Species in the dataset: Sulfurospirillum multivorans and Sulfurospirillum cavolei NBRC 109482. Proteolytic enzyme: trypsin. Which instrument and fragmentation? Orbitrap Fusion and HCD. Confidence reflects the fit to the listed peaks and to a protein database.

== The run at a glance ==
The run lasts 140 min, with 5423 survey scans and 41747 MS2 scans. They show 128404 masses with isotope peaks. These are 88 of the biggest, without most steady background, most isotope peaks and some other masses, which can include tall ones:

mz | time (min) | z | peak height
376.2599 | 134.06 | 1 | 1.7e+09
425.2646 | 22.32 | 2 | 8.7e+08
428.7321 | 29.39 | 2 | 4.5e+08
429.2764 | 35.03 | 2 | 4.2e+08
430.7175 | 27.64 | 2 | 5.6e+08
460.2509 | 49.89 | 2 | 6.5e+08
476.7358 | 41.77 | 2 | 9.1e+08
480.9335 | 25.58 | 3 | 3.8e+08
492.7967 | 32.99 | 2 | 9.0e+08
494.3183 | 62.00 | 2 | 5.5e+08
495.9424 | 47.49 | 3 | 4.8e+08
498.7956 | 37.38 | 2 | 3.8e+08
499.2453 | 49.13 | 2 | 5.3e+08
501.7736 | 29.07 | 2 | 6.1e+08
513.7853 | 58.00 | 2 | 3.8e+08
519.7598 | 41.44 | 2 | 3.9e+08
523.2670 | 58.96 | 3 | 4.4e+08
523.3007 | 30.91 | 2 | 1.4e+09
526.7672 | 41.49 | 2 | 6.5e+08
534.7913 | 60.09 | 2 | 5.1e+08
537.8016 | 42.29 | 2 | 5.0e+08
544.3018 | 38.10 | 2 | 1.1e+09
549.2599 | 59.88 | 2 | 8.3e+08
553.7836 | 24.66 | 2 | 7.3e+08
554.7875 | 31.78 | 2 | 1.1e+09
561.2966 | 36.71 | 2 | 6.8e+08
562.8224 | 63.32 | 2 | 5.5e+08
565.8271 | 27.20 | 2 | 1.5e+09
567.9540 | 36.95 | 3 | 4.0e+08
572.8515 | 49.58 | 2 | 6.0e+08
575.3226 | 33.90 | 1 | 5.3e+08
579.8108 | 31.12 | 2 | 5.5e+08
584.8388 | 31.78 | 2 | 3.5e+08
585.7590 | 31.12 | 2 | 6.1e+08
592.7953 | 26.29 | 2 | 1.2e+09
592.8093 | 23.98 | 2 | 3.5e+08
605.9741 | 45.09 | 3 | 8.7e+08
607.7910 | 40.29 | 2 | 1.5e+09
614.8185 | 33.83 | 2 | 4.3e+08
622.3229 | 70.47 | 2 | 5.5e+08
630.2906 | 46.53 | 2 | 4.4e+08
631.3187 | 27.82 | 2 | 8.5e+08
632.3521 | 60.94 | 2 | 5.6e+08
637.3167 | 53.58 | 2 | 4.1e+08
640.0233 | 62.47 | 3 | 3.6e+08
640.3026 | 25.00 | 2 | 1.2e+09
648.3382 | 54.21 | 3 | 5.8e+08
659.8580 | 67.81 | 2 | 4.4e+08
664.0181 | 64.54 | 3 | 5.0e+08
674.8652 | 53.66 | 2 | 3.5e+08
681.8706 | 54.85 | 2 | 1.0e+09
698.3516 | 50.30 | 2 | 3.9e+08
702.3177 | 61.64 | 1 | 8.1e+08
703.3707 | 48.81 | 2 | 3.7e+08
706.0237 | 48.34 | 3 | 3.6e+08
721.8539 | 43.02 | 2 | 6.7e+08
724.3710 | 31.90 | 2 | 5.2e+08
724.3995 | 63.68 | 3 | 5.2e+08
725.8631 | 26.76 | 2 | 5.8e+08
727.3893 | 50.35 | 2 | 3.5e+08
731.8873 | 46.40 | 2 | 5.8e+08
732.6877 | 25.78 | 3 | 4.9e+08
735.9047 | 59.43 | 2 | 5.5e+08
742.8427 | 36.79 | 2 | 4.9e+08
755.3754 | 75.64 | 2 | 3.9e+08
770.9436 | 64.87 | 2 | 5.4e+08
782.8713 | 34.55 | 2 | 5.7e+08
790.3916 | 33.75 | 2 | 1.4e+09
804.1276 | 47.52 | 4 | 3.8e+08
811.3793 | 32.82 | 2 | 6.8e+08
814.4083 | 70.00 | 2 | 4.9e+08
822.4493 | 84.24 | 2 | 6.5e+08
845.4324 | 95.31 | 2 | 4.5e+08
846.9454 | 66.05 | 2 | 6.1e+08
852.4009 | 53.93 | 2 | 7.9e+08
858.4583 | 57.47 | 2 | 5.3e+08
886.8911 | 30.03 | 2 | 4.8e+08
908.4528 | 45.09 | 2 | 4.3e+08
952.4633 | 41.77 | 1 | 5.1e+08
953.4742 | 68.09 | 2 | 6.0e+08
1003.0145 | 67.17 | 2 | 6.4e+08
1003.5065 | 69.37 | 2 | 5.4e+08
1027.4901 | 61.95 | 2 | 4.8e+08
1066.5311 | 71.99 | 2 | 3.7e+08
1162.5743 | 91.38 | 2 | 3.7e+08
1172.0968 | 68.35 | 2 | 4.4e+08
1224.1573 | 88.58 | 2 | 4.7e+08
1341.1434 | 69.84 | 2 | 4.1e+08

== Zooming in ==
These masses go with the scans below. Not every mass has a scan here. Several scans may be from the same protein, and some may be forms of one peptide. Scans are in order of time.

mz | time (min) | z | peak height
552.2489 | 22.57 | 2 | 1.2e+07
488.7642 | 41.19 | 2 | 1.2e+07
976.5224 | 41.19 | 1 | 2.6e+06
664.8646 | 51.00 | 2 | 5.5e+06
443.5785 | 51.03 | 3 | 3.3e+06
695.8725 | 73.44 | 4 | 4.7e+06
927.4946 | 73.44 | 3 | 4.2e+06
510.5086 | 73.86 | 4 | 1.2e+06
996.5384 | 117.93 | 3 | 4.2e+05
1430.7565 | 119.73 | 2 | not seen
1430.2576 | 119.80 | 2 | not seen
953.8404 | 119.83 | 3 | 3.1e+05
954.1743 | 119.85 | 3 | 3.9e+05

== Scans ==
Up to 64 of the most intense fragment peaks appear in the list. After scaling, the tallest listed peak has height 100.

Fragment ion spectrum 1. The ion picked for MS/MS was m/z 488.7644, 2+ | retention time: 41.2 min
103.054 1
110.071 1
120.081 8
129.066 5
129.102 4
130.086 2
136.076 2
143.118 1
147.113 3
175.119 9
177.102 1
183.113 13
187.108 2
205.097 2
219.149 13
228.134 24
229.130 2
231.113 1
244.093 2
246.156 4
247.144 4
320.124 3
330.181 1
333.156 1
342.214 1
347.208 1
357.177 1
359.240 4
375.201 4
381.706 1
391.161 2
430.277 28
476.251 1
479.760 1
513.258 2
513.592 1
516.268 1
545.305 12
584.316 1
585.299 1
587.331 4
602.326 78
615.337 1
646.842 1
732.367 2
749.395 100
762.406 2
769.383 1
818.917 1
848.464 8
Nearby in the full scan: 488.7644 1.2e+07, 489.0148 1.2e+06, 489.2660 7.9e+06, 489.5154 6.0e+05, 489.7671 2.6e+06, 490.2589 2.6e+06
Fragment matches: 175.12 (y1 +R); 246.16 (y2 +A); 359.24 (y3 +L); 430.28 (y4 +A); 545.31 (y5 +D); 602.33 (y6 +G); 749.40 (y7 +F); 848.46 (y8 +V); 129.07 (b2 +GA); 228.13 (b3 +V); 375.20 (b4 +F); 229.13 (y2-NH3); 342.21 (y3-NH3); 584.32 (y6-H2O); 585.30 (y6-NH3); 732.37 (y7-NH3); 347.21 (a4); 479.76 (prec-H2O^2); 177.10 (internal FG-CO); 205.10 (internal FG); 219.15 (internal VF-CO); 244.09 (internal GDA); 247.14 (internal VF); 320.12 (internal FGD); 357.18 (internal GDAL); 391.16 (internal FGDA); 120.08 (immonium F)
Suggested sequence: GAVFGDALAR, probability 0.99

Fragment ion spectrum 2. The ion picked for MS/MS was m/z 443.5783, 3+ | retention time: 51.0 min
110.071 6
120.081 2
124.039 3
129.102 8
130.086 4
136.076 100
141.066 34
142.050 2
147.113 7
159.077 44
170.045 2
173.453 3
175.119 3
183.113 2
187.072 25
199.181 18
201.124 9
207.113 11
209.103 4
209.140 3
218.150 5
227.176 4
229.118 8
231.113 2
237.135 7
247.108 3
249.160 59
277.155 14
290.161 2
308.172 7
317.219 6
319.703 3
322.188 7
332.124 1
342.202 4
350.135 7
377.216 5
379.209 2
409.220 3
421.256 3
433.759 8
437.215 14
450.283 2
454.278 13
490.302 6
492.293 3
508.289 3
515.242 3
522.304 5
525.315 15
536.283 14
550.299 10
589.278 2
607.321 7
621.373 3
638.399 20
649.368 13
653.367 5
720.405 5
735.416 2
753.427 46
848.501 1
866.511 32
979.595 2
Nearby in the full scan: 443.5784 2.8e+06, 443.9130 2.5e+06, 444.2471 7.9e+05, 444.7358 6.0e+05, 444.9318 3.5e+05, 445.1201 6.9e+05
Fragment matches: 147.11 (y1 +K); 218.15 (y2 +A); 317.22 (y3 +V); 454.28 (y4 +H); 525.32 (y5 +A); 638.40 (y6 +L); 319.70 (y6^2); 753.43 (y7 +D); 377.22 (y7^2); 866.51 (y8 +I); 433.76 (y8^2); 979.60 (y9 +I); 490.30 (y9^2); 187.07 (b2 +GE); 350.14 (b3 +Y); 129.10 (y1-H2O); 130.09 (y1-NH3); 201.12 (y2-NH3); 508.29 (y5-NH3); 621.37 (y6-NH3); 735.42 (y7-H2O); 848.50 (y8-H2O); 332.12 (b3-H2O); 159.08 (a2); 199.18 (internal II-CO); 209.10 (internal AH); 209.14 (internal HV-CO); 227.18 (internal II); 229.12 (internal ID); 237.14 (internal HV); 249.16 (internal YI-CO); 277.16 (internal YI); 308.17 (internal AHV); 322.19 (internal LAH); 342.20 (internal IID); 379.21 (internal AHVA); 421.26 (internal LAHV); 437.22 (internal DLAH); 110.07 (immonium H); 136.08 (immonium Y)
Suggested sequence: GEYIIDLAHVAK, probability 0.99

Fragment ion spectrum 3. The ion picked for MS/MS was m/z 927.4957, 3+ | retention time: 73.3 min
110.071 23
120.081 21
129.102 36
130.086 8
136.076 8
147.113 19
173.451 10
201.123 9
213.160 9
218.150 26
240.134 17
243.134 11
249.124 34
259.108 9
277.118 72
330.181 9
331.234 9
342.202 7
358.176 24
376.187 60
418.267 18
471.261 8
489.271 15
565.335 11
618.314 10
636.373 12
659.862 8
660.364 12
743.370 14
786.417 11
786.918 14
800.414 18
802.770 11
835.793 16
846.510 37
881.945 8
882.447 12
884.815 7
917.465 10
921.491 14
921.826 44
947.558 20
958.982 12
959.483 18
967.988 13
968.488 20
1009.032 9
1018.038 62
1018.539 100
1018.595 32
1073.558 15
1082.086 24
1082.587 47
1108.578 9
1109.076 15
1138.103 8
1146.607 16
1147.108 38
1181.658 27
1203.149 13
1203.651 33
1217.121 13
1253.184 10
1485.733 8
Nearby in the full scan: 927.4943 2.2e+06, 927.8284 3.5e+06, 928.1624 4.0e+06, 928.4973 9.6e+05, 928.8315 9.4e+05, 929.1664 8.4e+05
Fragment matches: 147.11 (y1 +K); 218.15 (y2 +A); 331.23 (y3 +L); 418.27 (y4 +S); 565.34 (y5 +F); 636.37 (y6 +A); 846.51 (y8 +PI); 947.56 (y9 +T); 1018.60 (y10 +A); 1181.66 (y11 +Y); 659.86 (y12^2 +H); 1018.04 (y19^2); 1082.09 (y20^2 +K); 1146.61 (y21^2 +E); 1203.15 (y22^2 +L); 277.12 (b2 +EF); 376.19 (b3 +V); 489.27 (b4 +L); 618.31 (b5 +E); 800.41 (b14^2); 881.95 (b15^2 +Y); 917.47 (b16^2 +A); 967.99 (b17^2 +T); 1108.58 (b20^2 +PIA); 129.10 (y1-H2O); 130.09 (y1-NH3); 201.12 (y2-NH3); 1009.03 (y19-H2O^2); 1138.10 (y21-NH3^2); 259.11 (b2-H2O); 358.18 (b3-H2O); 471.26 (b4-H2O); 958.98 (b17-H2O^2); 959.48 (b17-NH3^2); 1217.12 (b22-NH3^2); 249.12 (a2); 921.49 (prec-H2O^3); 921.83 (prec-NH3^3); 213.16 (internal VL); 243.13 (internal LE); 342.20 (internal VLE); 110.07 (immonium H); 120.08 (immonium F); 136.08 (immonium Y); 660.36 (y12^2+i); 882.45 (b15^2+i); 968.49 (b17^2+i); 1018.54 (y19^2+i); 1082.59 (y20^2+i); 1109.08 (b20^2+i); 1147.11 (y21^2+i); 1203.65 (y22^2+i)
Suggested sequence: EFVLEKPTNLSFGHYATPIAFSLAK, probability 0.99

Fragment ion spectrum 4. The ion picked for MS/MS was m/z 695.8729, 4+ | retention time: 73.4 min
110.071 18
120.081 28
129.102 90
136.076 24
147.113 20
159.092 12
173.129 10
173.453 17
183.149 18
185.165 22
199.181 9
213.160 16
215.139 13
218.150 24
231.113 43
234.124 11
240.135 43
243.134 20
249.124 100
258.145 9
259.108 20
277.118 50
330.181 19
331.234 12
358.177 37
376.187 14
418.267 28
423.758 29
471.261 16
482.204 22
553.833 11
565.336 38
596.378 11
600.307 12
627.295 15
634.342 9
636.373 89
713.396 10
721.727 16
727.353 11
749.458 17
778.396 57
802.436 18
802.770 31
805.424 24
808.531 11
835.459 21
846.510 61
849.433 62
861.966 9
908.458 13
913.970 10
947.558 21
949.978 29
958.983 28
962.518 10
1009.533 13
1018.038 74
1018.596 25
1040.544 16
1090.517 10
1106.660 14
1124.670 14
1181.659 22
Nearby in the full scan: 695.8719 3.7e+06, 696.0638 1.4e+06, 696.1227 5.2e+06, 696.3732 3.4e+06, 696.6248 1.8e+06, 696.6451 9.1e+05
The same neutral mass as scan 3, at another charge and at about the same time. Shared peaks include scan 3's y4, y5, y6, y8, y9, y10, y11 and y19^2.
Fragment matches: 147.11 (y1 +K); 218.15 (y2 +A); 331.23 (y3 +L); 418.27 (y4 +S); 565.34 (y5 +F); 636.37 (y6 +A); 749.46 (y7 +I); 846.51 (y8 +P); 423.76 (y8^2); 947.56 (y9 +T); 1018.60 (y10 +A); 1181.66 (y11 +Y); 805.42 (y15^2); 861.97 (y16^2 +L); 1018.04 (y19^2 +PTN); 721.73 (y20^3 +K); 802.44 (y22^3 +LE); 835.46 (y23^3 +V); 277.12 (b2 +EF); 376.19 (b3 +V); 129.10 (y1-H2O); 1009.53 (y19-NH3^2); 259.11 (b2-H2O); 358.18 (b3-H2O); 471.26 (b4-H2O); 600.31 (b5-H2O); 1040.54 (b9-H2O); 908.46 (b16-H2O^2); 958.98 (b17-H2O^2); 249.12 (a2); 185.17 (internal VL-CO); 213.16 (internal VL); 215.14 (internal LE-CO); 240.14 (internal EK-H2O); 243.13 (internal LE); 258.15 (internal EK); 110.07 (immonium H); 120.08 (immonium F); 136.08 (immonium Y); 802.77 (y22^3+i)
Suggested sequence: EFVLEKPTNLSFGHYATPIAFSLAK, probability 0.99

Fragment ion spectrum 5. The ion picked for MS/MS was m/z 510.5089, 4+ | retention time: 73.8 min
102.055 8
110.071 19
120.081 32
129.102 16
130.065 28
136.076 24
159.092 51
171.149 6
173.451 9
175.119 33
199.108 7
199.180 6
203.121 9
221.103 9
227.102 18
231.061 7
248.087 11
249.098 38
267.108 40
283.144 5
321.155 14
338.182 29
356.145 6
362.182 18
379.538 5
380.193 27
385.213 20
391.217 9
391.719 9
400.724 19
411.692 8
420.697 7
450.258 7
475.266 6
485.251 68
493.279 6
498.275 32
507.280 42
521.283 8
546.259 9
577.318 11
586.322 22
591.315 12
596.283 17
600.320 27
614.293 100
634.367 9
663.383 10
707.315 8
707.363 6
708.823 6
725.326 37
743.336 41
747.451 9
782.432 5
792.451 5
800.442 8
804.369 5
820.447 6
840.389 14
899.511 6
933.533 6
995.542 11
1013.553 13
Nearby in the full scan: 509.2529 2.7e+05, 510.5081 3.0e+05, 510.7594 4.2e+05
Fragment matches: 175.12 (y1 +R); 338.18 (y2 +Y); 485.25 (y3 +F); 614.29 (y4 +E); 743.34 (y5 +E); 840.39 (y6 +P); 420.70 (y6^2); 267.11 (b2 +EH); 380.19 (b3 +I); 493.28 (b4 +L); 663.38 (b6 +GL); 800.44 (b7 +H); 400.72 (b7^2); 899.51 (b8 +V); 450.26 (b8^2); 1013.55 (b9 +N); 507.28 (b9^2); 600.32 (b10^2 +W); 321.16 (y2-NH3); 596.28 (y4-H2O); 725.33 (y5-H2O); 411.69 (y6-H2O^2); 249.10 (b2-H2O); 362.18 (b3-H2O); 475.27 (b4-H2O); 782.43 (b7-H2O); 391.72 (b7-H2O^2); 995.54 (b9-H2O); 498.28 (b9-H2O^2); 591.32 (b10-H2O^2); 102.06 (a1); 199.11 (internal PE-CO); 227.10 (internal PE); 356.15 (internal PEE); 110.07 (immonium H); 120.08 (immonium F); 136.08 (immonium Y); 159.09 (immonium W)
Suggested sequence: EHILGLHVNWPEEFYR, probability 0.99

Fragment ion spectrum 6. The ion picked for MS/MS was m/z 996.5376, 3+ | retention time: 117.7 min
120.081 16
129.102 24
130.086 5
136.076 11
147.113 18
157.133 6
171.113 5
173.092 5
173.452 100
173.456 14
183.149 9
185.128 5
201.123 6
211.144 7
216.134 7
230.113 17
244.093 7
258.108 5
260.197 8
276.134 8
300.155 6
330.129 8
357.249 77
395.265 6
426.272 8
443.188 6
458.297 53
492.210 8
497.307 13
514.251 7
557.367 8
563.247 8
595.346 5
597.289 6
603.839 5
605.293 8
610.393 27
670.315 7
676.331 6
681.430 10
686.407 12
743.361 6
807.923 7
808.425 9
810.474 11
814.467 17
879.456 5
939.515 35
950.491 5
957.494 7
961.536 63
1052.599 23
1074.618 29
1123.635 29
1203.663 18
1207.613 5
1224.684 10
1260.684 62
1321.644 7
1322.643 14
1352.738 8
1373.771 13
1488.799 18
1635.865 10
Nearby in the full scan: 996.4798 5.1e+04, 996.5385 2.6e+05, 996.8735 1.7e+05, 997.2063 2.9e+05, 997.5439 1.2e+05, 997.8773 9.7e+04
Fragment matches: 147.11 (y1 +K); 260.20 (y2 +I); 357.25 (y3 +P); 458.30 (y4 +T); 557.37 (y5 +V); 686.41 (y6 +E); 814.47 (y7 +Q); 961.54 (y8 +F); 1074.62 (y9 +I); 1203.66 (y10 +E); 1260.68 (y11 +G); 1373.77 (y12 +L); 1488.80 (y13 +D); 1635.87 (y14 +F); 216.13 (b2 +KS); 426.27 (b4 +PI); 497.31 (b5 +A); 610.39 (b6 +I); 681.43 (b7 +A); 810.47 (b8 +E); 939.52 (b9 +E); 1052.60 (b10 +I); 1123.64 (b11 +A); 1224.68 (b12 +T); 1352.74 (b13 +Q); 807.92 (b15^2 +FD); 957.49 (b18^2 +LGE); 129.10 (y1-H2O); 130.09 (y1-NH3); 603.84 (b12-H2O^2); 1207.61 (b22-NH3^2); 157.13 (internal IA-CO); 171.11 (internal LG); 173.09 (internal AT); 183.15 (internal PI-CO); 185.13 (internal IA); 201.12 (internal VT); 211.14 (internal PI); 230.11 (internal TQ); 258.11 (internal QE); 276.13 (internal QF); 300.16 (internal LGE); 330.13 (internal AEE); 395.27 (internal PIAI); 492.21 (internal TQFD); 595.35 (internal PIAIAE); 120.08 (immonium F); 808.43 (b15^2+i)
Suggested sequence: KSPIAIAEEIATQFDLGEIFQEVTPIK, probability 0.99

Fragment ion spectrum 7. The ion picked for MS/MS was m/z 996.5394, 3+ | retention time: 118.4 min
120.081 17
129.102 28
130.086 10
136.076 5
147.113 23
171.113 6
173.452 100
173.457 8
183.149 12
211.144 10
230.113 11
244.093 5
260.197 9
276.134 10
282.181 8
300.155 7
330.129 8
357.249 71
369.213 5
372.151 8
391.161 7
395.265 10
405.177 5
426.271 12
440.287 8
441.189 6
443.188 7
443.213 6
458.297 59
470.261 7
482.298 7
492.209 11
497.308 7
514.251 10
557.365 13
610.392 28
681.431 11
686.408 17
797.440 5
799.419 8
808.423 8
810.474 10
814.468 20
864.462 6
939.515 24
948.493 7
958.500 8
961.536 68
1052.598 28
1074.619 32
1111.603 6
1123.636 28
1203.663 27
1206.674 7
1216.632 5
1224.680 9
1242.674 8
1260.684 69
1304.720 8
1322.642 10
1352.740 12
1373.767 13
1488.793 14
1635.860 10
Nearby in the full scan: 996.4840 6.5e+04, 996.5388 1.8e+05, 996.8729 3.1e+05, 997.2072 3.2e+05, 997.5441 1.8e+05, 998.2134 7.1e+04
The same precursor as scan 6. The peaks in common include scan 6's y7, y8, y9, y10, y11, y12, y13 and y14.
Fragment matches: 147.11 (y1 +K); 260.20 (y2 +I); 357.25 (y3 +P); 458.30 (y4 +T); 557.37 (y5 +V); 686.41 (y6 +E); 814.47 (y7 +Q); 961.54 (y8 +F); 1074.62 (y9 +I); 1203.66 (y10 +E); 1260.68 (y11 +G); 1373.77 (y12 +L); 1488.79 (y13 +D); 1635.86 (y14 +F); 426.27 (b4); 497.31 (b5 +A); 610.39 (b6 +I); 681.43 (b7 +A); 810.47 (b8 +E); 939.52 (b9 +E); 470.26 (b9^2); 1052.60 (b10 +I); 1123.64 (b11 +A); 1224.68 (b12 +T); 1352.74 (b13 +Q); 864.46 (b16^2 +FDL); 129.10 (y1-H2O); 130.09 (y1-NH3); 440.29 (y4-H2O); 797.44 (y7-NH3); 1242.67 (y11-H2O); 1206.67 (b12-H2O); 948.49 (b18-H2O^2); 171.11 (internal LG); 183.15 (internal PI-CO); 211.14 (internal PI); 230.11 (internal TQ); 276.13 (internal QF); 282.18 (internal PIA); 300.16 (internal LGE); 330.13 (internal AEE); 369.21 (internal SPIA); 391.16 (internal QFD); 395.27 (internal PIAI); 405.18 (internal FQE); 443.21 (internal IAEE); 492.21 (internal TQFD); 120.08 (immonium F)
Suggested sequence: KSPIAIAEEIATQFDLGEIFQEVTPIK, probability 0.99

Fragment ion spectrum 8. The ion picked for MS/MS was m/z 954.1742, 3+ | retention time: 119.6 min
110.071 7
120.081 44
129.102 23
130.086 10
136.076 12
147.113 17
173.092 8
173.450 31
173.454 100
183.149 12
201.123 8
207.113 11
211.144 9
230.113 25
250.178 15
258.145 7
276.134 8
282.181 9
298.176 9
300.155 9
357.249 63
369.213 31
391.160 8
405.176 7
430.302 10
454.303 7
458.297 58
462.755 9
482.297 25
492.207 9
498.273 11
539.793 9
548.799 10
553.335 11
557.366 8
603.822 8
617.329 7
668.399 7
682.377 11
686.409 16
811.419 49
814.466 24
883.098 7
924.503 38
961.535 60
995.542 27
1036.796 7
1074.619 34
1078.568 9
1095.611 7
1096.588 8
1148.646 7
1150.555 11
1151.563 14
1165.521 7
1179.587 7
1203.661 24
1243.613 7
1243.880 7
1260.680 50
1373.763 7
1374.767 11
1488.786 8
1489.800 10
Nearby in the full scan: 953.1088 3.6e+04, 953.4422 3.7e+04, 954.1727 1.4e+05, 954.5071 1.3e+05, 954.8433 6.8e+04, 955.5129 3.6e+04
Fragment matches: 147.11 (y1 +K); 357.25 (y3 +PI); 458.30 (y4 +T); 557.37 (y5 +V); 686.41 (y6 +E); 814.47 (y7 +Q); 961.54 (y8 +F); 1074.62 (y9 +I); 1203.66 (y10 +E); 1260.68 (y11 +G); 1373.76 (y12 +L); 1488.79 (y13 +D); 298.18 (b3 +SPI); 369.21 (b4 +A); 482.30 (b5 +I); 553.34 (b6 +A); 682.38 (b7 +E); 811.42 (b8 +E); 924.50 (b9 +I); 995.54 (b10 +A); 1096.59 (b11 +T); 129.10 (y1-H2O); 130.09 (y1-NH3); 668.40 (y6-H2O); 1078.57 (b11-H2O); 454.30 (a5); 173.09 (internal AT); 183.15 (internal PI-CO); 201.12 (internal VT); 211.14 (internal PI); 230.11 (internal TQ); 276.13 (internal QF); 282.18 (internal PIA); 300.16 (internal LGE); 391.16 (internal QFD); 405.18 (internal FQE); 492.21 (internal TQFD); 120.08 (immonium F); 1374.77 (y12+i); 1489.80 (y13+i)
Suggested sequence: SPIAIAEEIATQFDLGEIFQEVTPIK at M+1, probability 0.98

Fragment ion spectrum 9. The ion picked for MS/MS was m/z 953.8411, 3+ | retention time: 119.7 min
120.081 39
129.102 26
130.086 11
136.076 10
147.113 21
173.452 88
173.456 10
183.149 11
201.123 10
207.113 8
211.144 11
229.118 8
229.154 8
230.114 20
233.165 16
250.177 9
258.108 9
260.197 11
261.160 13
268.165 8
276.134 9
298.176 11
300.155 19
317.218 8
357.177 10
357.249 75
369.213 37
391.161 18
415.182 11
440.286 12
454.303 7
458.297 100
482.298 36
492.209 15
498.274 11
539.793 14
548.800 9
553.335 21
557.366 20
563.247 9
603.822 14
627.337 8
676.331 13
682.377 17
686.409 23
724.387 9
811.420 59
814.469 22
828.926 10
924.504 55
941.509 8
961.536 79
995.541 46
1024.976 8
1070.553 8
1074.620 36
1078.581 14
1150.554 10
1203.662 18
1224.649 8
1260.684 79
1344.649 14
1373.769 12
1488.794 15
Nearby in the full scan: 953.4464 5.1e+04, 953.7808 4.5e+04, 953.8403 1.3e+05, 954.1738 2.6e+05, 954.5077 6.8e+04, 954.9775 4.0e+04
Compared with scan 6, the neutral mass is about 128.09 Da lighter. Shared peaks include that scan's y6, y7, y8, y9, y10, y11, y12 and y13. Shifted by that mass: that scan's b4 to 298.18 (b3 here), b5 to 369.21 (b4 here), b6 to 482.30 (b5 here), b7 to 553.34 (b6 here), b8 to 682.38 (b7 here).
Fragment matches: 147.11 (y1 +K); 260.20 (y2 +I); 357.25 (y3 +P); 458.30 (y4 +T); 557.37 (y5 +V); 686.41 (y6 +E); 814.47 (y7 +Q); 961.54 (y8 +F); 1074.62 (y9 +I); 1203.66 (y10 +E); 1260.68 (y11 +G); 1373.77 (y12 +L); 1488.79 (y13 +D); 298.18 (b3 +SPI); 369.21 (b4 +A); 482.30 (b5 +I); 553.34 (b6 +A); 682.38 (b7 +E); 811.42 (b8 +E); 924.50 (b9 +I); 995.54 (b10 +A); 1224.65 (b12 +TQ); 129.10 (y1-H2O); 130.09 (y1-NH3); 440.29 (y4-H2O); 1078.58 (b11-H2O); 454.30 (a5); 183.15 (internal PI-CO); 201.12 (internal VT); 211.14 (internal PI); 229.12 (internal DL); 230.11 (internal TQ); 233.17 (internal IF-CO); 258.11 (internal QE); 261.16 (internal IF); 276.13 (internal QF); 300.16 (internal LGE); 357.18 (internal QEV); 391.16 (internal QFD); 415.18 (internal DLGE); 492.21 (internal TQFD); 120.08 (immonium F)
Suggested sequence: SPIAIAEEIATQFDLGEIFQEVTPIK, probability 0.98

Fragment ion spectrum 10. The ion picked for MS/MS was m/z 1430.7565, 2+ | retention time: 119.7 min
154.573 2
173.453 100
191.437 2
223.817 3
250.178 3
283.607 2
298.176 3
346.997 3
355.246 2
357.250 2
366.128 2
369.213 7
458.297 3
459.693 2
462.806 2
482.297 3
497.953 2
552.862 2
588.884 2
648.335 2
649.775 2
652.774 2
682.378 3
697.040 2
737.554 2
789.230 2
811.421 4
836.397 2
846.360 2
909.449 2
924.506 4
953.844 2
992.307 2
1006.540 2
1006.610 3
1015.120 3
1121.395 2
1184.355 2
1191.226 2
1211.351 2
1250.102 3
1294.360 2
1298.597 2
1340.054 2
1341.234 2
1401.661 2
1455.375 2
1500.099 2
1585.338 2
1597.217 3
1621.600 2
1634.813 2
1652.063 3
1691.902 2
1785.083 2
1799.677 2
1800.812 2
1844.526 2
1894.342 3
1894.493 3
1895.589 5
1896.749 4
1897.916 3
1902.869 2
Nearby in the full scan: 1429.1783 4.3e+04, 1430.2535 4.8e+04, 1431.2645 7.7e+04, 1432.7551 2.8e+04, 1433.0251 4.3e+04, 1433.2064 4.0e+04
Fragment matches: 357.25 (y3 +PIK); 458.30 (y4 +T); 298.18 (b3 +SPI); 369.21 (b4 +A); 482.30 (b5 +I); 682.38 (b7 +AE); 811.42 (b8 +E); 924.51 (b9 +I)
Suggested sequence: SPIAIAEEIATQFDLGEIFQEVTPIK at M+1, probability 0.90

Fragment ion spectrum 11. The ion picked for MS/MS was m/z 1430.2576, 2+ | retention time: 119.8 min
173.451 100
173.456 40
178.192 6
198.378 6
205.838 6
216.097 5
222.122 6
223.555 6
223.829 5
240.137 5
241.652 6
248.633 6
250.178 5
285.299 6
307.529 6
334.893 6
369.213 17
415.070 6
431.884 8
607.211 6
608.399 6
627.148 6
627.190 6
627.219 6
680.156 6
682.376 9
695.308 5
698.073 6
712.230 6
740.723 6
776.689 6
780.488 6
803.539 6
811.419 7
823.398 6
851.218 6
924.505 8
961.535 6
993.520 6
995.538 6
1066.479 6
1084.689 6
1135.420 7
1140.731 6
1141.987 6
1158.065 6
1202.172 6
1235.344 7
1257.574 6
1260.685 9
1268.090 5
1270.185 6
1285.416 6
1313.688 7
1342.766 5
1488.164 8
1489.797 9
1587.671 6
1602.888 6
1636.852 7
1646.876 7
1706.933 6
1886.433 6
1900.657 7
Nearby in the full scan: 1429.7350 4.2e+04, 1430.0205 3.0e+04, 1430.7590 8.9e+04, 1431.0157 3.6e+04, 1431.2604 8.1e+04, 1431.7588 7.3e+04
Same neutral mass as scan 9, at another charge and at about the same time. Shared peaks include scan 9's b4, b7, b8, b9, b10, y8 and y11.
Fragment matches: 961.54 (y8); 1260.69 (y11 +GEI); 369.21 (b4); 682.38 (b7 +IAE); 811.42 (b8 +E); 924.51 (b9 +I); 995.54 (b10 +A)
Suggested sequence: SPIAIAEEIATQFDLGEIFQEVTPIK, probability 0.90

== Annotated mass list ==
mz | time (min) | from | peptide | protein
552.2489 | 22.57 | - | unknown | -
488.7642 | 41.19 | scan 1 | GAVFGDALAR | argS
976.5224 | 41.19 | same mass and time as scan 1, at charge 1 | GAVFGDALAR | argS
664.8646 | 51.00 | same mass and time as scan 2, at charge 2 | GEYIIDLAHVAK | argS
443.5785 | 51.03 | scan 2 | GEYIIDLAHVAK | argS
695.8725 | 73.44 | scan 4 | EFVLEKPTNLSFGHYATPIAFSLAK | argS
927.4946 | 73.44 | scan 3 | EFVLEKPTNLSFGHYATPIAFSLAK | argS
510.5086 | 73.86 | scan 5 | EHILGLHVNWPEEFYR | argS
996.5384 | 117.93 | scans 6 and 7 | KSPIAIAEEIATQFDLGEIFQEVTPIK | argS
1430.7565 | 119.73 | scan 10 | SPIAIAEEIATQFDLGEIFQEVTPIK at M+1 | argS
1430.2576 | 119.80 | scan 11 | SPIAIAEEIATQFDLGEIFQEVTPIK | argS
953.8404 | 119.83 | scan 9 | SPIAIAEEIATQFDLGEIFQEVTPIK | argS
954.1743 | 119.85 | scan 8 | SPIAIAEEIATQFDLGEIFQEVTPIK at M+1 | argS

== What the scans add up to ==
- Scans 1, 2, 3, 4, 5, 6, 7, 8, 9, 10 and 11: 6 peptides of Arginine--tRNA ligase (argS, A0AA86AJU2). These scans cover residues 16-40, 44-70, 125-134 and 169-196 of its 528 residues.